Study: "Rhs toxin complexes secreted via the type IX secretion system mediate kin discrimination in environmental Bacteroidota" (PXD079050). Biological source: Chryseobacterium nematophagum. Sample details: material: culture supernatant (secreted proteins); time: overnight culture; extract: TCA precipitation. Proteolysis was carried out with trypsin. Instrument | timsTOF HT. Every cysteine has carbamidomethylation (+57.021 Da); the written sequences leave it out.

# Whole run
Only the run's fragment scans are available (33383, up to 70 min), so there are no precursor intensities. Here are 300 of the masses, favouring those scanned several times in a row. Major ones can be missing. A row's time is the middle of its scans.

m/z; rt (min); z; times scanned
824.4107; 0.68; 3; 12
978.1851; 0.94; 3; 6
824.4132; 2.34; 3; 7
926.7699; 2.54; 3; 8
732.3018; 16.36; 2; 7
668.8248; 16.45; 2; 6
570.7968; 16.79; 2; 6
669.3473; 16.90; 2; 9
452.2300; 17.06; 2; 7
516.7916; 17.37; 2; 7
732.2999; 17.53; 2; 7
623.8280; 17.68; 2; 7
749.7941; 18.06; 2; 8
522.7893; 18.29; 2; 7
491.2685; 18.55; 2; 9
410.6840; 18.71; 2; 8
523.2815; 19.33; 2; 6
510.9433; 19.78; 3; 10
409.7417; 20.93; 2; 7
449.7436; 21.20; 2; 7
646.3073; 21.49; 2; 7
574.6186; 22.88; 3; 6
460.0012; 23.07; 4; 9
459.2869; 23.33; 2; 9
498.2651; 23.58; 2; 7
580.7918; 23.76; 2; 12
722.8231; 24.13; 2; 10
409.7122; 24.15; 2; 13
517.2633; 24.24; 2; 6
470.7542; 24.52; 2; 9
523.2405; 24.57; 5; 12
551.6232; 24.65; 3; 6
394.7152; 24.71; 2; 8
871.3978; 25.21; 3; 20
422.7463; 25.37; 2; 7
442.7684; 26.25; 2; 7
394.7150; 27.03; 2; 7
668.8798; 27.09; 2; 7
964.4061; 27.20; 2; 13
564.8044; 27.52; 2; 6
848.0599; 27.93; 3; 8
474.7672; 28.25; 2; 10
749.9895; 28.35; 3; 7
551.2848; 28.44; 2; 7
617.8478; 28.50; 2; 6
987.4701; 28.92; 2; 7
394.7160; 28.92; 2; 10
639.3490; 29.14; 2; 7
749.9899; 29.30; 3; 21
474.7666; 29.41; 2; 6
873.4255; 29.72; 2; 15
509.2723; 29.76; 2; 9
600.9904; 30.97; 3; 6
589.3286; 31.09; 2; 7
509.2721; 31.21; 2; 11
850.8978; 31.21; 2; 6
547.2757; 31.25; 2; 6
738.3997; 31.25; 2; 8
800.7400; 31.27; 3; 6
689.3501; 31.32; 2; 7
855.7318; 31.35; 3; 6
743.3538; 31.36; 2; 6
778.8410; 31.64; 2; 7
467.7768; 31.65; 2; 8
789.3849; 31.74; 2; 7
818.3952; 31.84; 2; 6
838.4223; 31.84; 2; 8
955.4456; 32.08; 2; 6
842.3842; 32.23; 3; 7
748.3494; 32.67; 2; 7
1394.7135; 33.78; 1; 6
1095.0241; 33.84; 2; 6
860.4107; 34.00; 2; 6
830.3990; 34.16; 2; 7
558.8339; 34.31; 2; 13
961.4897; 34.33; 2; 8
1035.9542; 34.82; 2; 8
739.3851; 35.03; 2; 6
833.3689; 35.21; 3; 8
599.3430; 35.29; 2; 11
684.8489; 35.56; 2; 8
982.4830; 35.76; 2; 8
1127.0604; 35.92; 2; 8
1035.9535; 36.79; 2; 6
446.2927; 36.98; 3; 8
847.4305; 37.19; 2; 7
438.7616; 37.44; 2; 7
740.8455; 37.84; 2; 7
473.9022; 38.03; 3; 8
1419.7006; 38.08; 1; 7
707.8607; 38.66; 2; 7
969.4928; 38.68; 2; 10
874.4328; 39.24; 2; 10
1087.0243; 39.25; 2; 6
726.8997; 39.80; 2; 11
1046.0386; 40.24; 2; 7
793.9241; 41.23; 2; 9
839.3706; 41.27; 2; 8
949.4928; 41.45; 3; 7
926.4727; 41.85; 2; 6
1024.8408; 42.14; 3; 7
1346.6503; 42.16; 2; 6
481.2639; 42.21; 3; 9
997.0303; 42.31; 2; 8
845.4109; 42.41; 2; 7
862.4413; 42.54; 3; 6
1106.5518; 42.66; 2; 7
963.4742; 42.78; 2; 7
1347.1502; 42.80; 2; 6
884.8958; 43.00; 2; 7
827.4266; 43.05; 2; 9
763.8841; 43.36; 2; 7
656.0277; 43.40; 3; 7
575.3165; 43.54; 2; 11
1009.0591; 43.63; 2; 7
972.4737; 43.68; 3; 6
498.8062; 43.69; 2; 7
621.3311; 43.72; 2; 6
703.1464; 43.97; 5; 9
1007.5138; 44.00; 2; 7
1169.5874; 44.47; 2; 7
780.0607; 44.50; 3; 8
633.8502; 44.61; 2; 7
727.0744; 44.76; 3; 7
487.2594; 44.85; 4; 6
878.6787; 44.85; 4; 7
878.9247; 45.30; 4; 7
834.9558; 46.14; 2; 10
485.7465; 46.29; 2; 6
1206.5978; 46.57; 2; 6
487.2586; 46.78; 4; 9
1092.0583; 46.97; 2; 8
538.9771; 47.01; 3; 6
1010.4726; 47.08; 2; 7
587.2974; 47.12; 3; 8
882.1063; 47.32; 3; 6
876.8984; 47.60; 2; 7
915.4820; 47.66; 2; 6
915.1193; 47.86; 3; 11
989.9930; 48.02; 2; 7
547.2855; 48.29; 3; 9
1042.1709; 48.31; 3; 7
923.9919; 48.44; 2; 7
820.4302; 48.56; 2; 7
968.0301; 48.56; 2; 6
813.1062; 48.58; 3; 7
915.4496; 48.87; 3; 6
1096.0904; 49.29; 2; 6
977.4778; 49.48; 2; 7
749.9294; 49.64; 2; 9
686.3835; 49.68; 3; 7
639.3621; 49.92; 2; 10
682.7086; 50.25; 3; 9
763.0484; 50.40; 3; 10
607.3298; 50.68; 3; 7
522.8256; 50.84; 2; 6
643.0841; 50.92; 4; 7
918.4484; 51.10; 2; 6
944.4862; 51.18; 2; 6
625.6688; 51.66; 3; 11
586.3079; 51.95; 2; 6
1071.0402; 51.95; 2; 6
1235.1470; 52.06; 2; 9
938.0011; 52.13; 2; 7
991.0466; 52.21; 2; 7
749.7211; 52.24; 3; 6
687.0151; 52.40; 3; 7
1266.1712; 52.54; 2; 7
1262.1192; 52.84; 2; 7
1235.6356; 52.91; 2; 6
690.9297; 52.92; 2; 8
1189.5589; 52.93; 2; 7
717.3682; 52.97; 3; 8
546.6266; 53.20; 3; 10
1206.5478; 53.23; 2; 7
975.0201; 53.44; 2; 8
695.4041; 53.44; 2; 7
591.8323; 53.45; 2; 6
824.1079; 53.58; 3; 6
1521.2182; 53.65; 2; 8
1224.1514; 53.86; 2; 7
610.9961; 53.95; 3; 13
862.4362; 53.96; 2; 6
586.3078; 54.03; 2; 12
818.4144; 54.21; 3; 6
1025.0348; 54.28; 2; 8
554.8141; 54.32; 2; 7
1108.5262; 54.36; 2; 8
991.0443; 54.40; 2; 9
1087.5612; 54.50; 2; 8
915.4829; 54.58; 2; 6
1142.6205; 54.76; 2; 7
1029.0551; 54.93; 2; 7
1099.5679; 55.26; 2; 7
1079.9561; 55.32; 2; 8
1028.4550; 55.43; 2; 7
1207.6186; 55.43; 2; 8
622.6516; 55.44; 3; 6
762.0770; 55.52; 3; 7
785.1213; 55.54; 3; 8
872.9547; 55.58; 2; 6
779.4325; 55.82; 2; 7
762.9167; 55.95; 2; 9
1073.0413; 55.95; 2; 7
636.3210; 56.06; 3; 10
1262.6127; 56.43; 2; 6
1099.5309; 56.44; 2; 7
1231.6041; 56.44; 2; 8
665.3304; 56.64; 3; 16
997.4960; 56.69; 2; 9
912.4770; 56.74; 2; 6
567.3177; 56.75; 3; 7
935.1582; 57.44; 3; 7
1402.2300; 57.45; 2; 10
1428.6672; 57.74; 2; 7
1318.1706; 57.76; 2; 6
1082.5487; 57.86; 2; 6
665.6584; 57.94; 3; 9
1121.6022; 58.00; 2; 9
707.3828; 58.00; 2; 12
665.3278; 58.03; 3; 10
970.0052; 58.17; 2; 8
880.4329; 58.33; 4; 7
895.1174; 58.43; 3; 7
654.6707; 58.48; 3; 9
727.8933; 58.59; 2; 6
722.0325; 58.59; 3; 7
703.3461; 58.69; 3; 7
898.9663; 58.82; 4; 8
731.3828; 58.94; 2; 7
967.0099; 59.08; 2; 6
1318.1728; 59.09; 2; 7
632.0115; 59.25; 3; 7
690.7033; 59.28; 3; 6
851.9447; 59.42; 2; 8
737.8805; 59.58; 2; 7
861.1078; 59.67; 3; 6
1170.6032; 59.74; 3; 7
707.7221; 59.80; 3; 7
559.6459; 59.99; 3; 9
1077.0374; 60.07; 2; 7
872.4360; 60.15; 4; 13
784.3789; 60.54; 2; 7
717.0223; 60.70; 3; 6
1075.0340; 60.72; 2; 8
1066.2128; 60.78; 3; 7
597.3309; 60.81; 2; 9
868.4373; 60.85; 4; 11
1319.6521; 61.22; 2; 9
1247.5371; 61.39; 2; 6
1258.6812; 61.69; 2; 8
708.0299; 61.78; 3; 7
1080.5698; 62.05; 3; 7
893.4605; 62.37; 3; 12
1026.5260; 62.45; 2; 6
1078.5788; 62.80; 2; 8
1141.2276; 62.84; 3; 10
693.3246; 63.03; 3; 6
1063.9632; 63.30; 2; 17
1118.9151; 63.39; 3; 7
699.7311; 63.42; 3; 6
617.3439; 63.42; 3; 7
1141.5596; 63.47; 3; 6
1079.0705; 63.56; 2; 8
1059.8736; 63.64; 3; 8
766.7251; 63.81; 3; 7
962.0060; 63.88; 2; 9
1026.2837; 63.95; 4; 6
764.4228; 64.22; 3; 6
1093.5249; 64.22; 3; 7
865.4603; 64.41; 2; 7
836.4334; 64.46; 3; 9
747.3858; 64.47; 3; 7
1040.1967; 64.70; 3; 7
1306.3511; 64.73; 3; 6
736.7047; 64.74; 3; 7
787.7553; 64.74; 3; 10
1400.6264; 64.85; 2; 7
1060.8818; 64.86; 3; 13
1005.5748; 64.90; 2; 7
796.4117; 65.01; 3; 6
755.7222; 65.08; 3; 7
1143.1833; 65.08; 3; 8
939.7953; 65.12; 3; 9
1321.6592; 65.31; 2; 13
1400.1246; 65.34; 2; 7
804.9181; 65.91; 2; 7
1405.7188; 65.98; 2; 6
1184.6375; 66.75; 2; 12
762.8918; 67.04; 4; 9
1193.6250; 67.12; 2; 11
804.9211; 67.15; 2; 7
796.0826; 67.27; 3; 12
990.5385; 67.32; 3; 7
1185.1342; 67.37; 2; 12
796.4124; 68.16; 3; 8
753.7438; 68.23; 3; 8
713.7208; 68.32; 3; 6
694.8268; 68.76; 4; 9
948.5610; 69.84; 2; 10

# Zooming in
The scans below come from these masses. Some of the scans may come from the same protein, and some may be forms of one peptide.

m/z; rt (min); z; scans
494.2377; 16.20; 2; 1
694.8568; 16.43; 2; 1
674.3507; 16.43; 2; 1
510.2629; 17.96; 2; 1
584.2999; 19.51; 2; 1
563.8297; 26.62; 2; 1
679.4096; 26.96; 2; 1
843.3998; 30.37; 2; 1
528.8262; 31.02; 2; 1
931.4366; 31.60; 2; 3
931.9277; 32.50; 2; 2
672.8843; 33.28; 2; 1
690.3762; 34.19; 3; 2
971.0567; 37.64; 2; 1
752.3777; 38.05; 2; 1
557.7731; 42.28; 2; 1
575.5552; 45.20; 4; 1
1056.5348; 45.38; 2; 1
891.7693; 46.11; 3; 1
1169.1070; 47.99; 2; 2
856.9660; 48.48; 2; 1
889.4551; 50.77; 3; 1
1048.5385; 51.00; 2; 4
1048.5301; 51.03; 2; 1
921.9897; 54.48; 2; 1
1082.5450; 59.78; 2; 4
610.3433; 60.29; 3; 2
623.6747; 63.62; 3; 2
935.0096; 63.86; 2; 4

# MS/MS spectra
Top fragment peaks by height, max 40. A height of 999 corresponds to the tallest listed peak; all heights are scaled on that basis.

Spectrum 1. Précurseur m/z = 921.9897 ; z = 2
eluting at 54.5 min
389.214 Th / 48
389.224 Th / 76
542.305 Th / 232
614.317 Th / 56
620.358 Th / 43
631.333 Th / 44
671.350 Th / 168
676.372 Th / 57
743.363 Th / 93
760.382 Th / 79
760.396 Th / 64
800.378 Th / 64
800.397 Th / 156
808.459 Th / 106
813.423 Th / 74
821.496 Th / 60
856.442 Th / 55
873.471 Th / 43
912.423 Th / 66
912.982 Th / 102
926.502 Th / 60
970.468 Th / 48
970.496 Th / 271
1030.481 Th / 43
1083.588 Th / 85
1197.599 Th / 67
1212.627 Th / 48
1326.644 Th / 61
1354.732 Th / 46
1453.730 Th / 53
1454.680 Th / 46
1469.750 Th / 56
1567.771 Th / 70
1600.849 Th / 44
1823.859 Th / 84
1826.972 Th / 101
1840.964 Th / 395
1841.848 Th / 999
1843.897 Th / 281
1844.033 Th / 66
Possible sequences:
* QIFLEELGLEEPGVNR (90%)
Source protein: Ribosome-binding ATPase YchF (ychF, A0A3M7TI02)
Interpreted peaks:
389.214 → b3
542.305 → y5
614.317 → b5-17
631.333 → b5
671.350 → y6
743.363 → b6-17
760.382 → b6
800.397 → y7
856.442 → b7-17
873.471 → b7
912.982 → precursor-18^2+
970.496 → y9
1083.588 → y10
1212.627 → y11

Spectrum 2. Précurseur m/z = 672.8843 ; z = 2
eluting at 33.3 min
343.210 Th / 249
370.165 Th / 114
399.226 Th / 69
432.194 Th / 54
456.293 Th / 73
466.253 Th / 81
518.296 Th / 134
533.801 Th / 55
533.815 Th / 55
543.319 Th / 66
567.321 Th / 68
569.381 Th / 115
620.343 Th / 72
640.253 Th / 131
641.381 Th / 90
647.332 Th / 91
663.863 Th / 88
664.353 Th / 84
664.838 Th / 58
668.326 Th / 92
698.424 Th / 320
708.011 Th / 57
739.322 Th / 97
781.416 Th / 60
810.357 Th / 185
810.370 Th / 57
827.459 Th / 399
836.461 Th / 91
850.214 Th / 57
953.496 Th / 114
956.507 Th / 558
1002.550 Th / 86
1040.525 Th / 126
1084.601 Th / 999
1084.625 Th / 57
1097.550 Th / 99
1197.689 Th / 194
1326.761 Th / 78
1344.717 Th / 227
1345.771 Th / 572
Possible sequences:
* FLKEEEIIPAR (99%)
Source protein: FAD-binding oxidoreductase (D1632_13630, A0A3M7L9D4)
Interpreted peaks:
343.210 → y3
456.293 → y4
518.296 → b4
533.801 → y9-18^2+
569.381 → y5
647.332 → b5
663.863 → precursor-18^2+
698.424 → y6
827.459 → y7
956.507 → y8
1002.550 → b8
1084.601 → y9
1197.689 → y10

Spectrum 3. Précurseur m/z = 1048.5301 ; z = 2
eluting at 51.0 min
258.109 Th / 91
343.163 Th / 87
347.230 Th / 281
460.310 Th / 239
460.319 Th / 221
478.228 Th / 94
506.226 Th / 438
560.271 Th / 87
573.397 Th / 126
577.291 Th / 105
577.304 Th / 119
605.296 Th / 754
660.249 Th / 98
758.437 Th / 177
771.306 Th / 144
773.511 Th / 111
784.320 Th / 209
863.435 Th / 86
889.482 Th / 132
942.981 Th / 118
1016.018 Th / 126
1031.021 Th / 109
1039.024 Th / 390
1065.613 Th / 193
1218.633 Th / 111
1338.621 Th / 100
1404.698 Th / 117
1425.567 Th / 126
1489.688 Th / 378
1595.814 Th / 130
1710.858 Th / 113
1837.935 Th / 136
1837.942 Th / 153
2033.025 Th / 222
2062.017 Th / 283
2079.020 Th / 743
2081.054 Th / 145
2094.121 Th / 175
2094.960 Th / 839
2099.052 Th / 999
Possible sequences:
* LSYTNLDATDIMPNSSLIK (90%)
Source protein: SusC/RagA family TonB-linked outer membrane protein (D1632_16910, A0A3M7L7P7)
Interpreted peaks:
460.310 → y4
758.437 → y7
889.482 → y8
1218.633 → y11
1338.621 → b12
1404.698 → y13
Further peaks fit a co-eluting peptide: QEIECQNQEYSLLLSIK, 2+, precursor 1048.03. Ions: b2 258.109, y3 347.230, y5 573.397, y7 773.511, y9 1065.613, y15 1837.935

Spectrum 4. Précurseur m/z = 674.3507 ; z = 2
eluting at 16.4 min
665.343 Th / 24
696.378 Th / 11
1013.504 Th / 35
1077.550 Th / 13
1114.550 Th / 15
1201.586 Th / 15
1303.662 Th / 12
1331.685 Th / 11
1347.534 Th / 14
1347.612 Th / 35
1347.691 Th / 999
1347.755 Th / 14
Possible sequences:
* NRPLSQTTDTSK (90%)
Source protein: SusC/RagA family TonB-linked outer membrane protein (D1632_16910, A0A3M7L7P7)
Interpreted peaks:
665.343 → precursor-18^2+
696.378 → b6
1013.504 → b9
1077.550 → y10
1114.550 → b10
1201.586 → b11
1347.691 → precursor

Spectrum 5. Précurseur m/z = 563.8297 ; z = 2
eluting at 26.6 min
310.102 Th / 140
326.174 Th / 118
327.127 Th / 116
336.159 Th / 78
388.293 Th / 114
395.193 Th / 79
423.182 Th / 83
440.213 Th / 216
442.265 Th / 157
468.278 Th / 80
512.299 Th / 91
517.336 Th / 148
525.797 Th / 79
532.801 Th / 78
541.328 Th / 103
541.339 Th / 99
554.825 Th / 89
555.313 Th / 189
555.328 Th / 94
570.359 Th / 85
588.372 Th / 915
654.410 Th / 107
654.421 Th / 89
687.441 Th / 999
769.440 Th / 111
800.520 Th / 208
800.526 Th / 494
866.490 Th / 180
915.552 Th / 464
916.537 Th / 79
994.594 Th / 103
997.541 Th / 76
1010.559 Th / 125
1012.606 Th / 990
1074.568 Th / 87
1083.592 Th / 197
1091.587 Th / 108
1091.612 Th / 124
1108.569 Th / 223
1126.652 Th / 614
Possible sequences:
* NPDLVAEKLK (99%)
Source protein: SusC/RagA family TonB-linked outer membrane protein (D1632_16910, A0A3M7L7P7)
Interpreted peaks:
310.102 → b3-17
326.174 → internal-PDL
327.127 → b3
388.293 → y3
440.213 → b4
442.265 → internal-AEKL
517.336 → y4
554.825 → precursor-18^2+
555.313 → precursor-17^2+
555.328 → precursor-18^2+ isotope
570.359 → y5-18
588.372 → y5
687.441 → y6
800.526 → y7
915.552 → y8
994.594 → y9-18
1012.606 → y9
1126.652 → precursor

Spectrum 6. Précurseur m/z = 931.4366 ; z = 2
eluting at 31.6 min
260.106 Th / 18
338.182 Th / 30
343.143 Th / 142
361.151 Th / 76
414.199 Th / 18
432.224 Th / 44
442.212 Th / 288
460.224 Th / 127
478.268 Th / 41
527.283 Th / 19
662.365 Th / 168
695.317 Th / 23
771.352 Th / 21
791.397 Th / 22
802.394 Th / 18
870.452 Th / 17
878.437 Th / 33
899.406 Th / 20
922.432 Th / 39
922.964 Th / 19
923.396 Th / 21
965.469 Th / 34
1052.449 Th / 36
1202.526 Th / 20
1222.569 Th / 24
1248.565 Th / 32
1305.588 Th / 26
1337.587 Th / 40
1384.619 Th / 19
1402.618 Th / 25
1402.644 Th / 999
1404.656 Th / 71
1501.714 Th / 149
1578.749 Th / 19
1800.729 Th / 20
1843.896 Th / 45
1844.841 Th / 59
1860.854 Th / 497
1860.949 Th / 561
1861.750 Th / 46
Possible sequences:
* CVTVPGPVENNGCPYAK (99%)
Source protein: OmpA family protein (D1632_16265, A0A3M7L6P6)
Interpreted peaks:
260.106 → b2
343.143 → b3-18
361.151 → b3
442.212 → b4-18
460.224 → b4
478.268 → y4
695.317 → y6
922.432 → precursor-18^2+
923.396 → y8
1052.449 → y9
1248.565 → y11
1305.588 → y12
1384.619 → b13
1402.644 → y13
1501.714 → y14

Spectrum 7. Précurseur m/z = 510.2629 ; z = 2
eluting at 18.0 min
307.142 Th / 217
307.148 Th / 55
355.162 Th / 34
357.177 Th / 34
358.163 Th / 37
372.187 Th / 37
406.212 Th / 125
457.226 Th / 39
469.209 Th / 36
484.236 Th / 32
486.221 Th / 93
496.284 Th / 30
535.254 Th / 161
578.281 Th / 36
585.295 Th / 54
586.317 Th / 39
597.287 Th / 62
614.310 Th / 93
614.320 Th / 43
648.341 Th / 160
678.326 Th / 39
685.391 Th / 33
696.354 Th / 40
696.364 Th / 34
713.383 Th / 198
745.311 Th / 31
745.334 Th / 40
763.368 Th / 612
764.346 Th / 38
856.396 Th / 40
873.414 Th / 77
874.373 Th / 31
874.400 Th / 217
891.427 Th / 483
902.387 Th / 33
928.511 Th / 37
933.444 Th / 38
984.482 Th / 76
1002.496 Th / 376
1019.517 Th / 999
Possible sequences:
* KQDIEVCK (99%)
Source protein: OmpA family protein (D1632_16265, A0A3M7L6P6)
Interpreted peaks:
307.142 → y2
355.162 → b3-17
357.177 → internal-QDI
358.163 → internal-DIE
372.187 → b3
406.212 → y3
457.226 → internal-DIEV
486.221 → internal-QDIE
535.254 → y4
586.317 → a5
597.287 → b5-17
614.310 → b5
648.341 → y5
685.391 → a6
696.354 → b6-17
713.383 → b6
763.368 → y6
856.396 → b7-17
873.414 → b7
874.400 → y7-17
891.427 → y7
1019.517 → precursor

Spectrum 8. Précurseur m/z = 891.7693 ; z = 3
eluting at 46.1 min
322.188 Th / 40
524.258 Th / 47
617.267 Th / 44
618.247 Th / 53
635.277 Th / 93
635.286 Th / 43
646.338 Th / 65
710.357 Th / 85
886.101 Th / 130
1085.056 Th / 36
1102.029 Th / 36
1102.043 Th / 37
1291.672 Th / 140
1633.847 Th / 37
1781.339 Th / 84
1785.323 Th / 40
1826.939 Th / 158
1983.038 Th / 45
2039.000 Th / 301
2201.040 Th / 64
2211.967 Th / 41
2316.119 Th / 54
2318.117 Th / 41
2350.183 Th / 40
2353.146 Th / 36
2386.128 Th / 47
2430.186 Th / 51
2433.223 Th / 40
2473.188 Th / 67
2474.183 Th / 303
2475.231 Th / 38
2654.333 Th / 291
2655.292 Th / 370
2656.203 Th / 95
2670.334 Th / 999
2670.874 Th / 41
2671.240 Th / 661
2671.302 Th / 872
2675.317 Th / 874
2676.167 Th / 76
Possible sequences:
* AQSANYPFCTIEPNLGTVSVPDHR (90%)
Source protein: Ribosome-binding ATPase YchF (ychF, A0A3M7TI02)
Interpreted peaks:
524.258 → y4
617.267 → b6-18
618.247 → b6-17
635.277 → b6
646.338 → y12^2+
710.357 → y6
1291.672 → y12
2039.000 → y18
2316.119 → y20
2474.183 → y22

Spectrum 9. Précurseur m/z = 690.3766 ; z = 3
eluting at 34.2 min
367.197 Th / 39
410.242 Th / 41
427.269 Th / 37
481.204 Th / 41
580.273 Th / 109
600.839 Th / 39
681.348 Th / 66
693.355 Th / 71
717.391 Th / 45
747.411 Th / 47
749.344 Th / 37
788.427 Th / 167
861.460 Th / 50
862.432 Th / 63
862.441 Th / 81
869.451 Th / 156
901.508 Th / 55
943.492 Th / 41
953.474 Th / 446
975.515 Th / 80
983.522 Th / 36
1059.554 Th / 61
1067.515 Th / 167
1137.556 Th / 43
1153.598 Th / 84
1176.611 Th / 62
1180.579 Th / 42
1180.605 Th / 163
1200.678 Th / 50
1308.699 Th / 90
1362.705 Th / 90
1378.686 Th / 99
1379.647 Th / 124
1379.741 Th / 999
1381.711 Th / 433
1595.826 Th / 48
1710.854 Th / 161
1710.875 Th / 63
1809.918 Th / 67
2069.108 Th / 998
Possible sequences:
* ATIRPESNPKLDMAADVIK (90%)
Source protein: OmpA family protein (D1632_16265, A0A3M7L6P6)
Interpreted peaks:
600.839 → y11^2+
747.411 → y7
862.432 → y8
869.451 → b8
975.515 → y9
1200.678 → y11
1595.826 → b15
1710.854 → b16
1809.918 → b17
2069.108 → precursor
Further peaks fit a co-eluting peptide: AKLNPYLNFDGK, 2+, precursor 690.38. Ions: b4 427.269, y5 580.273, y6 693.355, y8 953.474, y9 1067.515, b10 1176.611, y10 1180.605, y11 1308.699

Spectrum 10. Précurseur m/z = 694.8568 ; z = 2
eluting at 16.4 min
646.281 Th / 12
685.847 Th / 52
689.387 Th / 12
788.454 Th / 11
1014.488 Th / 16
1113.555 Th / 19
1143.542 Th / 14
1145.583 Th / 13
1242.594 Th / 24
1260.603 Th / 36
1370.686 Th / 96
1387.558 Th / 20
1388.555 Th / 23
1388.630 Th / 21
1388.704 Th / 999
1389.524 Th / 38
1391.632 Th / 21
Possible sequences:
* KDNNEVAKDVEK (90%)
Source protein: OmpA family protein (D1632_16265, A0A3M7L6P6)
Interpreted peaks:
685.847 → precursor-18^2+
689.387 → y6
788.454 → y7
1014.488 → b9
1113.555 → b10
1145.583 → y10
1242.594 → b11
1260.603 → y11
1388.704 → precursor

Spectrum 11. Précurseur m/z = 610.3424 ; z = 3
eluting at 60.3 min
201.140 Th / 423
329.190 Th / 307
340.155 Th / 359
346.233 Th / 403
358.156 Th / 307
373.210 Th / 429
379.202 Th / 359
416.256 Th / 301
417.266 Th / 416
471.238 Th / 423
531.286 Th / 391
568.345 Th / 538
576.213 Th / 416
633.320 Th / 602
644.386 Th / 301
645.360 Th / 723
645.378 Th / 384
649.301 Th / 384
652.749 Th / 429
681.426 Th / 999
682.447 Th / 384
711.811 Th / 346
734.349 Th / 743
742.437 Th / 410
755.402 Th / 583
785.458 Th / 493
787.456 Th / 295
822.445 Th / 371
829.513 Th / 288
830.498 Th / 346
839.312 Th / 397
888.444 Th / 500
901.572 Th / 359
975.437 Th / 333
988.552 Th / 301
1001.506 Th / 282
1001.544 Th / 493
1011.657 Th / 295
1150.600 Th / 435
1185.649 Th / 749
Possible sequences:
* AKSPAIIFIDEIDAIGR (90%)
Source protein: ATP-dependent zinc metalloprotease FtsH (hflB, A0A3M7LHA4)
Interpreted peaks:
416.256 → y4
531.286 → y5
568.345 → b6
681.426 → b7
755.402 → y7-18
888.444 → y8
1001.544 → y9
1185.649 → b11

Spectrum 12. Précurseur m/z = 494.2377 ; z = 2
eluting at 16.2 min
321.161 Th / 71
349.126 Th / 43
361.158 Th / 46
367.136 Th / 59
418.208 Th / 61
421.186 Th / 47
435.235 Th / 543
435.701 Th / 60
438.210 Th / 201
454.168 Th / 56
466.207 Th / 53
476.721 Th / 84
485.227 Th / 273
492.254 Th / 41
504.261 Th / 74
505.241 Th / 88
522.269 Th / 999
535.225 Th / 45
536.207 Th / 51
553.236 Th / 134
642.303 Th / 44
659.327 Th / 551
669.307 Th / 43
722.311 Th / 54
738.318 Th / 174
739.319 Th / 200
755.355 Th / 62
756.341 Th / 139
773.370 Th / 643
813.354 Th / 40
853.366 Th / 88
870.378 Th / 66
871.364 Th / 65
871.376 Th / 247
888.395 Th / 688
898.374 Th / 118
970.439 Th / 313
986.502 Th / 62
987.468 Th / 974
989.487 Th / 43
Possible sequences:
* VDNHSPYR (99%)
Source protein: OmpA family protein (D1632_16265, A0A3M7L6P6)
Interpreted peaks:
367.136 → internal-DNH
418.208 → y3-17
435.235 → y3
435.701 → y7-18^2+
438.210 → a4
454.168 → internal-DNHS
466.207 → b4
485.227 → precursor-18^2+
504.261 → y4-18
505.241 → y4-17
522.269 → y4
535.225 → b5-18
536.207 → b5-17
553.236 → b5
642.303 → y5-17
659.327 → y5
755.355 → y6-18
756.341 → y6-17
773.370 → y6
813.354 → b7
871.364 → y7-17
888.395 → y7
987.468 → precursor

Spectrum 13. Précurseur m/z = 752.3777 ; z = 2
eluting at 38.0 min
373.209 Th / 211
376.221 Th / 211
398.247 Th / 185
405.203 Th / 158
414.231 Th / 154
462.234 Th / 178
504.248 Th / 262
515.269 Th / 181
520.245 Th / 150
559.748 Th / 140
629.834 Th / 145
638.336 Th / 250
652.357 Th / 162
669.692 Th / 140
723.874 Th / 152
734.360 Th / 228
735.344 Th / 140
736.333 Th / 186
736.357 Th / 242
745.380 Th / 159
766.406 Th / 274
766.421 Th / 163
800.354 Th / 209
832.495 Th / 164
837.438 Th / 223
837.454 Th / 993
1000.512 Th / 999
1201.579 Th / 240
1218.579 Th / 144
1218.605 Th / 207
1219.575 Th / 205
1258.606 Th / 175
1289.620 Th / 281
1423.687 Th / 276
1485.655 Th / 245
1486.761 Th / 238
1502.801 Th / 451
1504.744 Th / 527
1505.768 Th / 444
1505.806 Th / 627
Possible sequences:
* LTASMYANYITQK (99%)
Source protein: SusC/RagA family TonB-linked outer membrane protein (D1632_16910, A0A3M7L7P7)
Interpreted peaks:
373.209 → b4
376.221 → y3
462.234 → internal-ANYI
504.248 → b5
652.357 → y5
766.406 → y6
837.454 → y7
1000.512 → y8
1201.579 → y10-17
1218.579 → y10
1219.575 → y10 isotope
1289.620 → y11

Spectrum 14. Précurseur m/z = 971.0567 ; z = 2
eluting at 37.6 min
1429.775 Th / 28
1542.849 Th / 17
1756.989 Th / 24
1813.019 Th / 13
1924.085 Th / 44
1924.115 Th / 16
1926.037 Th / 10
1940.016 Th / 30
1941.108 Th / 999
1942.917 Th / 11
Possible sequences:
* AITILAENKDKLDALANK (60%)
Source protein: ATP-dependent zinc metalloprotease FtsH (hflB, A0A3M7LHA4), if the peptide is right
Interpreted peaks:
1429.775 → y13
1542.849 → y14
1756.989 → y16
1941.108 → precursor

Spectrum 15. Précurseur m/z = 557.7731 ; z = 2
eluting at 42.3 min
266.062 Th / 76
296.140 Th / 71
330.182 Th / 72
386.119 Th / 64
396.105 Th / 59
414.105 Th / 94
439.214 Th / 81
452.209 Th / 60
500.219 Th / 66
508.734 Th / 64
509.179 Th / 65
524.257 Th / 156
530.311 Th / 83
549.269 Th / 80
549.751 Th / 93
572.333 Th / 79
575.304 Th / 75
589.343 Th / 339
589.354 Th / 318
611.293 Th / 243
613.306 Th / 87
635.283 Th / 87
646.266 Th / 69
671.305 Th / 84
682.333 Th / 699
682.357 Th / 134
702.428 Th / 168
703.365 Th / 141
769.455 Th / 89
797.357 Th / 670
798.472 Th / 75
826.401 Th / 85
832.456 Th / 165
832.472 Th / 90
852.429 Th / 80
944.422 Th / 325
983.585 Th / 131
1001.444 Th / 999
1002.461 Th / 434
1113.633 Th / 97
Possible sequences:
* IGFDASWYR (99%)
Source protein: SusC/RagA family TonB-linked outer membrane protein (D1632_16910, A0A3M7L7P7)
Interpreted peaks:
524.257 → y3
611.293 → y4
682.333 → y5
797.357 → y6
944.422 → y7
1001.444 → y8

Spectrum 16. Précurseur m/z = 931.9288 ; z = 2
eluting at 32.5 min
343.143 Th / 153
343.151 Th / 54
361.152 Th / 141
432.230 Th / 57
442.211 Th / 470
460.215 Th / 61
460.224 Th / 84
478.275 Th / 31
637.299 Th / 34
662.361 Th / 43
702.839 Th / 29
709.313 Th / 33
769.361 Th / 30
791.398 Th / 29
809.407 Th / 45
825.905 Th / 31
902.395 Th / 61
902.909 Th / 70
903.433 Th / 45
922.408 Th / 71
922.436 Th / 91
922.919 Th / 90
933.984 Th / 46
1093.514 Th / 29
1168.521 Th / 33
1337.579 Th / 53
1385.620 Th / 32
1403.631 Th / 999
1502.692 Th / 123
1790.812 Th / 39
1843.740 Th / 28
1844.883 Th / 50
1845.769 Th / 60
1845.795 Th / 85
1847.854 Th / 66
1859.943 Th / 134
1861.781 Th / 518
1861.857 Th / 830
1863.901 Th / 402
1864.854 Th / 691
Against scan 6, the neutral mass is about 0.98 Da heavier. Recurring here: scan 6's b3, b4 and y4. Moved by the same mass: scan 6's y13 to 1403.631, y14 to 1502.692.
Possible sequences:
* CVTVPGPVENN(deam)GCPYAK (75%)
* CVTVPGPVEN(deam)NGCPYAK (10%)
The peaks do not settle the modification site.
Source protein: OmpA family protein (D1632_16265, A0A3M7L6P6)
Interpreted peaks (first sequence):
343.143 → b3-18
361.152 → b3
432.230 → a4
442.211 → b4-18
460.224 → b4
478.275 → y4
922.919 → precursor-18^2+
1168.521 → b11
1385.620 → y13-18
1403.631 → y13
1502.692 → y14

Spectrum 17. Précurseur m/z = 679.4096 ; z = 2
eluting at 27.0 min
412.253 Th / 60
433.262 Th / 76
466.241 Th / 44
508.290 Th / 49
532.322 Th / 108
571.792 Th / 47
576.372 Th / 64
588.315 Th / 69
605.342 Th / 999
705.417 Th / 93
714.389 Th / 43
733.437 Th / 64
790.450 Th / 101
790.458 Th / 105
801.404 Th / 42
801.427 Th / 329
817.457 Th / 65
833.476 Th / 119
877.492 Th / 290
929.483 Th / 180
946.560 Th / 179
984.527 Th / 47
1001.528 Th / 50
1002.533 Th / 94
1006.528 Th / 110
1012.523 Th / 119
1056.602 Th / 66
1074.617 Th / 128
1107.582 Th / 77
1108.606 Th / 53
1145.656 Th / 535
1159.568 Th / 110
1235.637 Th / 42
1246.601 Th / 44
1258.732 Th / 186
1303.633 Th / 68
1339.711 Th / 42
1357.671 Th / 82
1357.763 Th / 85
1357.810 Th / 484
Possible sequences:
* VLAQIQESTLKK (99%)
Source protein: Acyl-CoA carboxylase subunit beta (D1631_04890, A0A3M7TCL8)
Interpreted peaks:
412.253 → b4
576.372 → y5
705.417 → y6
833.476 → y7
946.560 → y8
1056.602 → y9-18
1074.617 → y9
1145.656 → y10
1258.732 → y11
1357.810 → precursor
Further peaks fit a co-eluting peptide: IYRVPGDQTESGKPYIGR, 3+, precursor 679.36. Ions: y4 508.290, b4 532.322, y5 605.342, y6 733.437, y7 790.458, b7 801.427, y8 877.492, b8 929.483, y9 1006.528, y10 1107.582, y11 1235.637, b11 1246.601, b12 1303.633

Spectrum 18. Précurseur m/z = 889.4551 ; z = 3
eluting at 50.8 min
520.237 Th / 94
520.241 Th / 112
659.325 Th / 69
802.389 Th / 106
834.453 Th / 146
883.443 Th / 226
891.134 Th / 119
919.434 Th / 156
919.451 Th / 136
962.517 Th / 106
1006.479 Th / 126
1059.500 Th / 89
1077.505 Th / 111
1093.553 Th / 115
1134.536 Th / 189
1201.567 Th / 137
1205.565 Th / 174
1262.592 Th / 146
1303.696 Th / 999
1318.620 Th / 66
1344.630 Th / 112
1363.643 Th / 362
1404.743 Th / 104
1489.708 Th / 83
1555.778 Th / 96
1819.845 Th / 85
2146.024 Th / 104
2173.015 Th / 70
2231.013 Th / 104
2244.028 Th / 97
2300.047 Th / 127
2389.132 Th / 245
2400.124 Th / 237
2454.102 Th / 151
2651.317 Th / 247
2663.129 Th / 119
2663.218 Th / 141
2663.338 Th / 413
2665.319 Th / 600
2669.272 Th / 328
Possible sequences:
* RFNDWSISAGAGTPLMQSADLTSIK (90%)
Source protein: OmpA family protein (D1632_16265, A0A3M7L6P6)
Interpreted peaks:
834.453 → y8
883.443 → precursor-18^3+
919.434 → b7
962.517 → y9
1006.479 → b8
1059.500 → b9-18
1077.505 → b9
1093.553 → y10
1134.536 → b10
1205.565 → b11
1262.592 → b12
1303.696 → y12
1363.643 → b13
1404.743 → y13
1555.778 → b15-18
2389.132 → b23-18

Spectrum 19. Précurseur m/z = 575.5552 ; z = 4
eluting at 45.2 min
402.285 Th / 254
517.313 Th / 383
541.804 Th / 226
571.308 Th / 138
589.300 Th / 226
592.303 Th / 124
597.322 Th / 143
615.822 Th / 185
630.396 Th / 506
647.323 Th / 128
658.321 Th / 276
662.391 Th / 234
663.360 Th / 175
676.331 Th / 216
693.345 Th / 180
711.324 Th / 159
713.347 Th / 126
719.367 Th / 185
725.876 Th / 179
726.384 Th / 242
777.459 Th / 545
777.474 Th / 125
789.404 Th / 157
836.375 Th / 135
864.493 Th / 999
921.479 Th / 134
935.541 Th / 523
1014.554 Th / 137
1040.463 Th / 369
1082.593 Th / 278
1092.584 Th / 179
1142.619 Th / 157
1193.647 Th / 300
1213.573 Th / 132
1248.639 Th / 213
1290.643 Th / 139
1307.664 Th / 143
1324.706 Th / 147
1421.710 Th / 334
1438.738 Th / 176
Possible sequences: unidentified

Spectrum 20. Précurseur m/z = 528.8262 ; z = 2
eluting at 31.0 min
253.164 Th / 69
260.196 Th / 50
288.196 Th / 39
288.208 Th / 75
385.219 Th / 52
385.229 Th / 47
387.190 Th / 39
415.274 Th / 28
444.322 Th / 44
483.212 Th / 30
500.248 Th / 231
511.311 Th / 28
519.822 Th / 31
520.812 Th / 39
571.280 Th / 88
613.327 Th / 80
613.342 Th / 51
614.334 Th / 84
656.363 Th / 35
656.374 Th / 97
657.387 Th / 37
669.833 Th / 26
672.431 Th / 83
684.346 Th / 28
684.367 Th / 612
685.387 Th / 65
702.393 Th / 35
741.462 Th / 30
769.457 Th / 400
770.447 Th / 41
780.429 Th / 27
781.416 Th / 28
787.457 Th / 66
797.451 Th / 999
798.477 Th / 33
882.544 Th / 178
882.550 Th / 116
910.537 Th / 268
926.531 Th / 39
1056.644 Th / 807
Possible sequences:
* LDRDIALLK (95%)
Source protein: Prothrombin (F2, P00735, Bos taurus), a common contaminant
Interpreted peaks:
260.196 → y2
385.219 → b3
444.322 → y4
483.212 → b4-17
500.248 → b4
519.822 → precursor-18^2+
613.327 → b5
656.374 → a6
672.431 → y6
684.367 → b6
769.457 → a7
780.429 → b7-17
797.451 → b7
882.544 → a8
910.537 → b8
926.531 → y8-17
1056.644 → precursor

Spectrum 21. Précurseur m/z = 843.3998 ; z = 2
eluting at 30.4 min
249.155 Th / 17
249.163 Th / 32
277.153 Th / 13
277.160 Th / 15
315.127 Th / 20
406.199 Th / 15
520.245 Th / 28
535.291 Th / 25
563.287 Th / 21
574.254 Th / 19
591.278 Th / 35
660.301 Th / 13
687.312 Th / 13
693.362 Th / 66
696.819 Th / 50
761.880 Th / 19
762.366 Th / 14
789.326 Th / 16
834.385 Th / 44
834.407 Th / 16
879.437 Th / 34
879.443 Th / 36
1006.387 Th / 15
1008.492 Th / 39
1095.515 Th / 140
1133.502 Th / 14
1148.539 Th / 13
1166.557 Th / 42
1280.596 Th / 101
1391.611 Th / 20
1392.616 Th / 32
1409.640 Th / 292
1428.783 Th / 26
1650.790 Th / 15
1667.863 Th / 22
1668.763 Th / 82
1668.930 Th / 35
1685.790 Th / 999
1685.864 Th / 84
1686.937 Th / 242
Possible sequences:
* YIENASEWSAMEKK (99%)
Source protein: OmpA family protein (D1632_16265, A0A3M7L6P6)
Interpreted peaks:
249.163 → a2
277.153 → b2
406.199 → b3
520.245 → b4
535.291 → y4
563.287 → a5
574.254 → b5-17
591.278 → b5
660.301 → b6-18
693.362 → y6
696.819 → y12-17^2+
834.385 → precursor-18^2+
879.437 → y7
1008.492 → y8
1095.515 → y9
1133.502 → b10-18
1148.539 → y10-18
1166.557 → y10
1280.596 → y11
1391.611 → y12-18
1392.616 → y12-17
1409.640 → y12
1685.790 → precursor

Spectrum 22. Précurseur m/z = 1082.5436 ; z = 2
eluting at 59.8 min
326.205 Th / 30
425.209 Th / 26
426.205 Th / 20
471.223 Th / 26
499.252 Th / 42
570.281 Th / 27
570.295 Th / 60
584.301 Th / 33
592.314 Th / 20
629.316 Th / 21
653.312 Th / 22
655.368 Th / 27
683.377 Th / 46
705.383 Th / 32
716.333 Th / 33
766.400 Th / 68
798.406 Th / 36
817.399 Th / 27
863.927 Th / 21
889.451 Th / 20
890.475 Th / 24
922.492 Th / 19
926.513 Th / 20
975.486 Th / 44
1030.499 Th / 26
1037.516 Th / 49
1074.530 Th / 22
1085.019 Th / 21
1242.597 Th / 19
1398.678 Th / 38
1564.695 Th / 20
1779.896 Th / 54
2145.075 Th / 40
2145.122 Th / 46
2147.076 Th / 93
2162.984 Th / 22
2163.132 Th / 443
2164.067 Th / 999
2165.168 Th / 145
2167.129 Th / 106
Possible sequences:
* VDGAGVALDTDLDGVIDLYDK (99%)
Source protein: OmpA family protein (D1632_16265, A0A3M7L6P6)
Interpreted peaks:
425.209 → y3
499.252 → b6
570.295 → b7
653.312 → y5
683.377 → b8
766.400 → y6
798.406 → b9
922.492 → y8
975.486 → y19^2+
1037.516 → y9
1242.597 → b13
1398.678 → b15
2164.067 → precursor

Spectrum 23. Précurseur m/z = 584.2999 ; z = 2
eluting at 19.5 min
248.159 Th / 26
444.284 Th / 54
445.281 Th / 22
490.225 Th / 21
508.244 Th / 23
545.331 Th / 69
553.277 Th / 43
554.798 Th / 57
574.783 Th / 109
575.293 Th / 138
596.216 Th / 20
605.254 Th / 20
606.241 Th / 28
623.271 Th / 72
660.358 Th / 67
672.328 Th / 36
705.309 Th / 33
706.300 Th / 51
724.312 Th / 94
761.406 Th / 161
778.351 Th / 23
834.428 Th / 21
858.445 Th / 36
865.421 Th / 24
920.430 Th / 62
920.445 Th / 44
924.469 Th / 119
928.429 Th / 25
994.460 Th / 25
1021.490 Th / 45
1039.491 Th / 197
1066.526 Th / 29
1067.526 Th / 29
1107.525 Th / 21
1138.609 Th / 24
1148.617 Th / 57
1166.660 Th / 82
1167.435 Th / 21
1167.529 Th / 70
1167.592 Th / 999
Possible sequences:
* KDYTDTPVTK (99%)
Source protein: OmpA family protein (D1632_16265, A0A3M7L6P6)
Interpreted peaks:
248.159 → y2
444.284 → y4
490.225 → b4-18
508.244 → b4
545.331 → y5
575.293 → precursor-18^2+
605.254 → b5-18
606.241 → b5-17
623.271 → b5
660.358 → y6
706.300 → b6-18
724.312 → b6
761.406 → y7
920.430 → b8
924.469 → y8
1021.490 → b9
1039.491 → y9
1167.592 → precursor

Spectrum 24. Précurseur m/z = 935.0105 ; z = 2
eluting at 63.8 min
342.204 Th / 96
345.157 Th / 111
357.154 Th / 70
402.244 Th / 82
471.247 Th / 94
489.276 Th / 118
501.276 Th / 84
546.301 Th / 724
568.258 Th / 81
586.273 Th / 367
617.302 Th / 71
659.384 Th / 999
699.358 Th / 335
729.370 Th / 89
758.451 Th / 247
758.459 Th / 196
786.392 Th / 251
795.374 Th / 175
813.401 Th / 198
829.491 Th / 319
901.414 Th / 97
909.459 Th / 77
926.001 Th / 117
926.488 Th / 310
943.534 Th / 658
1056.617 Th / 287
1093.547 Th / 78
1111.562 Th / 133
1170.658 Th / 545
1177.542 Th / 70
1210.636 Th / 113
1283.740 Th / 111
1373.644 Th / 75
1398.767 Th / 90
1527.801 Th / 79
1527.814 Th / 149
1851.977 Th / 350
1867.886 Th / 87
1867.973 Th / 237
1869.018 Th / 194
Possible sequences:
* DLIEDLNLNAVLGSNIR (99%)
Source protein: SusC/RagA family TonB-linked outer membrane protein (D1632_16910, A0A3M7L7P7)
Interpreted peaks:
342.204 → b3
402.244 → y3
471.247 → b4
489.276 → y4
546.301 → y5
568.258 → b5-18
586.273 → b5
659.384 → y6
699.358 → b6
758.451 → y7
813.401 → b7
829.491 → y8
909.459 → b8-17
926.001 → precursor-18^2+
926.488 → b8
943.534 → y9
1056.617 → y10
1093.547 → b10-18
1111.562 → b10
1170.658 → y11
1210.636 → b11
1283.740 → y12
1398.767 → y13
1527.814 → y14
1869.018 → precursor

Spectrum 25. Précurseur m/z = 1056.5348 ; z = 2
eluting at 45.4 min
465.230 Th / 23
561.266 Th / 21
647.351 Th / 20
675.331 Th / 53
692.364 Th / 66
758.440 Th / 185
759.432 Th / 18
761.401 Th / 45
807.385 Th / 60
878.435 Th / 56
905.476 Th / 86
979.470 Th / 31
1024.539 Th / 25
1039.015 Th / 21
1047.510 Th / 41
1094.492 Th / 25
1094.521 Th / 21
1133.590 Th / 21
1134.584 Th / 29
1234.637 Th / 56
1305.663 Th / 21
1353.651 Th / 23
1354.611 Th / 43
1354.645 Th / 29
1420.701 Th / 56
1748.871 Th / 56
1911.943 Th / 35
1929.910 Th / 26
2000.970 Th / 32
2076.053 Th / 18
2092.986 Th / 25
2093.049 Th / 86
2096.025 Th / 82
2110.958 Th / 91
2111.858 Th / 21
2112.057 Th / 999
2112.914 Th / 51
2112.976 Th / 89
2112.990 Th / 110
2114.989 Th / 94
Against scan 3, this peptide measures about 16.01 Da heavier. Recurring here: scan 3's y7. Moved by the same mass: scan 3's b12 to 1354.611, y8 to 905.476, y11 to 1234.637, y13 to 1420.701.
Possible sequences:
* LSYTNLDATDIM(ox)PNSSLIK (99%)
Source protein: SusC/RagA family TonB-linked outer membrane protein (D1632_16910, A0A3M7L7P7)
Interpreted peaks:
465.230 → b4
561.266 → b5-18
675.331 → b6-17
692.364 → b6
758.440 → y7
807.385 → b7
878.435 → b8
905.476 → y8
979.470 → b9
1047.510 → precursor-18^2+
1094.492 → b10
1133.590 → y10
1134.584 → y10 isotope
1234.637 → y11
1305.663 → y12
1354.611 → b12
1420.701 → y13
1748.871 → y16
1911.943 → y17
2112.057 → precursor

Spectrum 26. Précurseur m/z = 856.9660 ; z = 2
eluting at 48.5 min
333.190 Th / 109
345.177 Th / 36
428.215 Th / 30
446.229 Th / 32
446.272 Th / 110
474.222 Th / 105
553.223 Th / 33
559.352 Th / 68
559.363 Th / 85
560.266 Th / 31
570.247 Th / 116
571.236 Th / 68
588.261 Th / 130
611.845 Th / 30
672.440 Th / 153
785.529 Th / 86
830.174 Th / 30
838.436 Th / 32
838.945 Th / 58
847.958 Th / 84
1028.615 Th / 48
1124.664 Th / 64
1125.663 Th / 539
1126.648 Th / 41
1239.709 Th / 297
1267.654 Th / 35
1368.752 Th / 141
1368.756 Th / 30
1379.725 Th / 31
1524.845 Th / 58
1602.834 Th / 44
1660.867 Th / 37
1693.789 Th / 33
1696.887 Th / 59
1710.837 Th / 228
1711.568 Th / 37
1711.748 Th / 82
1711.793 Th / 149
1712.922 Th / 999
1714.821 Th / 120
Possible sequences:
* STGVENPNEILLLASR (99%)
Source protein: Thymidine kinase (tdk, A0A3M7TC34)
Interpreted peaks:
333.190 → y3
345.177 → b4
446.229 → a5
446.272 → y4
474.222 → b5
559.352 → y5
560.266 → a6
570.247 → b6-18
571.236 → b6-17
588.261 → b6
611.845 → y11-17^2+
672.440 → y6
785.529 → y7
847.958 → precursor-18^2+
1028.615 → y9
1125.663 → y10
1239.709 → y11
1267.654 → b12
1368.752 → y12
1524.845 → y14
1712.922 → precursor

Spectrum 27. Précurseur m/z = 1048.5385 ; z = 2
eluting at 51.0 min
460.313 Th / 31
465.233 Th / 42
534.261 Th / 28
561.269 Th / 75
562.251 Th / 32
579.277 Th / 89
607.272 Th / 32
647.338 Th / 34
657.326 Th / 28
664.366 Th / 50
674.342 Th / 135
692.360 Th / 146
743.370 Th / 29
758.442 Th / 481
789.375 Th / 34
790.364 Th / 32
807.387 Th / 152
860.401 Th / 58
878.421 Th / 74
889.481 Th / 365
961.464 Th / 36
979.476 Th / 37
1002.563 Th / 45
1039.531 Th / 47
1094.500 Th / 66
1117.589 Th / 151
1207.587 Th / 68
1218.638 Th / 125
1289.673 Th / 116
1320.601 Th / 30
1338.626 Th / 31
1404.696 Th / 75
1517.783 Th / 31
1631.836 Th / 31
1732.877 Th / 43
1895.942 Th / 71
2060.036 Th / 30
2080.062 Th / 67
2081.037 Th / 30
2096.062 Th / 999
The same precursor as scan 3 and at about the same time. The peaks in common include scan 3's b12, y4, y7, y8, y11 and y13.
Possible sequences:
* LSYTNLDATDIMPNSSLIK (99%)
Source protein: SusC/RagA family TonB-linked outer membrane protein (D1632_16910, A0A3M7L7P7)
Interpreted peaks:
460.313 → y4
465.233 → b4
561.269 → b5-18
562.251 → b5-17
579.277 → b5
664.366 → a6
692.360 → b6
758.442 → y7
789.375 → b7-18
790.364 → b7-17
807.387 → b7
878.421 → b8
889.481 → y8
961.464 → b9-18
979.476 → b9
1002.563 → y9
1039.531 → precursor-18^2+
1094.500 → b10
1117.589 → y10
1207.587 → b11
1218.638 → y11
1289.673 → y12
1320.601 → b12-18
1338.626 → b12
1404.696 → y13
1517.783 → y14
1631.836 → y15
1732.877 → y16
1895.942 → y17
2096.062 → precursor

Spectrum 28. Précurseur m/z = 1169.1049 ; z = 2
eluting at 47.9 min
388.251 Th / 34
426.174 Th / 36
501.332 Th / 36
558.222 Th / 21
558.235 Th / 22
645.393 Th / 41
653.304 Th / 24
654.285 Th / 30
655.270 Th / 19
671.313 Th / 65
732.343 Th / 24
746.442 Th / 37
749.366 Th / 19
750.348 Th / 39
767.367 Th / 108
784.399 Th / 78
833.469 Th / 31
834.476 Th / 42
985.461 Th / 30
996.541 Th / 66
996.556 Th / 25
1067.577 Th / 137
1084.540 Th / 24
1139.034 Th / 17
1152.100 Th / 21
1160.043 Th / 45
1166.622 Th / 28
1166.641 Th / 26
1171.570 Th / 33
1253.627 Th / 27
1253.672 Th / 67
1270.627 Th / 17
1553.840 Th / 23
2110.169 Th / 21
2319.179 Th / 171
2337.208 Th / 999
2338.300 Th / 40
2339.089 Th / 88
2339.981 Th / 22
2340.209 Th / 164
Possible sequences:
* NNSQNLISNVSVAYSTGSILQK (99%)
Source protein: SusC/RagA family TonB-linked outer membrane protein (D1632_16910, A0A3M7L7P7)
Interpreted peaks:
388.251 → y3
426.174 → b4-18
501.332 → y4
558.222 → b5
645.393 → y6
653.304 → b6-18
654.285 → b6-17
671.313 → b6
746.442 → y7
767.367 → b7-17
784.399 → b7
833.469 → y8
985.461 → b9
996.541 → y9
1067.577 → y10
1084.540 → b10
1166.641 → y11
1171.570 → b11
1253.627 → b12-17
1253.672 → y12
1270.627 → b12
1553.840 → y15
2337.208 → precursor

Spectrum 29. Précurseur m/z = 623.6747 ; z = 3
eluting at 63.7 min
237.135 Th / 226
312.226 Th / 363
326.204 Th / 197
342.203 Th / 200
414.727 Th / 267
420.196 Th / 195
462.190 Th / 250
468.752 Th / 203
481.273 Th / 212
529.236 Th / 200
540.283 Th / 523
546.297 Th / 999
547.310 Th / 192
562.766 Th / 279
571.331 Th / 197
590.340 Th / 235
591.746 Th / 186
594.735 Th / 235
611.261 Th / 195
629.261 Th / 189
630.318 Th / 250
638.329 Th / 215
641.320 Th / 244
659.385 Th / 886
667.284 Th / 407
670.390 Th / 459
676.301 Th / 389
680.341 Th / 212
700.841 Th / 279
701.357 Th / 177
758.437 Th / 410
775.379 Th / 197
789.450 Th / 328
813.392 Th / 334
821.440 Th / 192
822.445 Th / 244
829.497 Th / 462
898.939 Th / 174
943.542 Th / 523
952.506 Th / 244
Same neutral mass as scan 24, at another charge and at about the same time. The peaks in common include that scan's b3, b7, y5, y6, y7, y8 and y9.
Possible sequences:
* DLIEDLNLNAVLGSNIR (90%)
Source protein: SusC/RagA family TonB-linked outer membrane protein (D1632_16910, A0A3M7L7P7)
Interpreted peaks:
342.203 → b3
546.297 → y5
659.385 → y6
758.437 → y7
813.392 → b7
829.497 → y8
943.542 → y9

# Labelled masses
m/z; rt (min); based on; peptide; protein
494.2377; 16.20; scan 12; VDNHSPYR; OmpA family protein (A0A3M7L6P6)
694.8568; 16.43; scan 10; KDNNEVAKDVEK; OmpA family protein (A0A3M7L6P6)
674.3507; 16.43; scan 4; NRPLSQTTDTSK; SusC/RagA family TonB-linked outer membrane protein (A0A3M7L7P7)
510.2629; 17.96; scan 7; KQDIEVCK; OmpA family protein (A0A3M7L6P6)
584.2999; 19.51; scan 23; KDYTDTPVTK; OmpA family protein (A0A3M7L6P6)
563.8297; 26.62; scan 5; NPDLVAEKLK; SusC/RagA family TonB-linked outer membrane protein (A0A3M7L7P7)
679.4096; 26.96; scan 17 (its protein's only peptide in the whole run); VLAQIQESTLKK; Acyl-CoA carboxylase subunit beta (A0A3M7TCL8) (rests on one peptide)
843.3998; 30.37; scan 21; YIENASEWSAMEKK; OmpA family protein (A0A3M7L6P6)
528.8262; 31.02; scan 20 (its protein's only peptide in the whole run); LDRDIALLK; F2 of Bos taurus, a contaminant (rests on one peptide)
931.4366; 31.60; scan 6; CVTVPGPVENNGCPYAK; OmpA family protein (A0A3M7L6P6)
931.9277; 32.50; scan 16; CVTVPGPVENN(deam)GCPYAK (site uncertain); OmpA family protein (A0A3M7L6P6)
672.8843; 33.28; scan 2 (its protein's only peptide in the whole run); FLKEEEIIPAR; FAD-binding oxidoreductase (A0A3M7L9D4) (rests on one peptide)
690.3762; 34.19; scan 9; ATIRPESNPKLDMAADVIK; OmpA family protein (A0A3M7L6P6)
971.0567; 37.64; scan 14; AITILAENKDKLDALANK (uncertain); hflB, if the peptide is right
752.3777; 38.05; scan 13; LTASMYANYITQK; SusC/RagA family TonB-linked outer membrane protein (A0A3M7L7P7)
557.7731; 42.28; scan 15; IGFDASWYR; SusC/RagA family TonB-linked outer membrane protein (A0A3M7L7P7)
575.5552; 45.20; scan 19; unknown; -
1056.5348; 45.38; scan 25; LSYTNLDATDIM(ox)PNSSLIK; SusC/RagA family TonB-linked outer membrane protein (A0A3M7L7P7)
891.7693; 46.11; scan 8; AQSANYPFCTIEPNLGTVSVPDHR; ychF
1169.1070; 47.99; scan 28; NNSQNLISNVSVAYSTGSILQK; SusC/RagA family TonB-linked outer membrane protein (A0A3M7L7P7)
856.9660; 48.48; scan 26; STGVENPNEILLLASR; tdk
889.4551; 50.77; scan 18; RFNDWSISAGAGTPLMQSADLTSIK; OmpA family protein (A0A3M7L6P6)
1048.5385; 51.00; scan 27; LSYTNLDATDIMPNSSLIK; SusC/RagA family TonB-linked outer membrane protein (A0A3M7L7P7)
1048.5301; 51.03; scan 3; LSYTNLDATDIMPNSSLIK; SusC/RagA family TonB-linked outer membrane protein (A0A3M7L7P7)
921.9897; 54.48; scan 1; QIFLEELGLEEPGVNR; ychF
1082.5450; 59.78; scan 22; VDGAGVALDTDLDGVIDLYDK; OmpA family protein (A0A3M7L6P6)
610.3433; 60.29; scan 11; AKSPAIIFIDEIDAIGR; hflB
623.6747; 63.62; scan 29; DLIEDLNLNAVLGSNIR; SusC/RagA family TonB-linked outer membrane protein (A0A3M7L7P7)
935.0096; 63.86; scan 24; DLIEDLNLNAVLGSNIR; SusC/RagA family TonB-linked outer membrane protein (A0A3M7L7P7)

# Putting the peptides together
- Scans 1 and 8: 2 peptides of Ribosome-binding ATPase YchF (ychF, A0A3M7TI02). These scans cover residues 25-48 and 253-268 of its 363 residues.
- Scans 3, 4, 5, 13, 15, 24, 25, 27, 28 and 29: 7 peptides of SusC/RagA family TonB-linked outer membrane protein (D1632_16910, A0A3M7L7P7). These scans cover residues 306-324, 339-351, 509-525, 553-564, 667-676 and 691-721 of its 1019 residues.
- Scans 6, 7, 9, 10, 12, 16, 18, 21, 22 and 23: 9 peptides of OmpA family protein (D1632_16265, A0A3M7L6P6). These scans cover residues 52-76, 155-162, 292-299, 324-373, 385-403 and 480-502 of its 518 residues.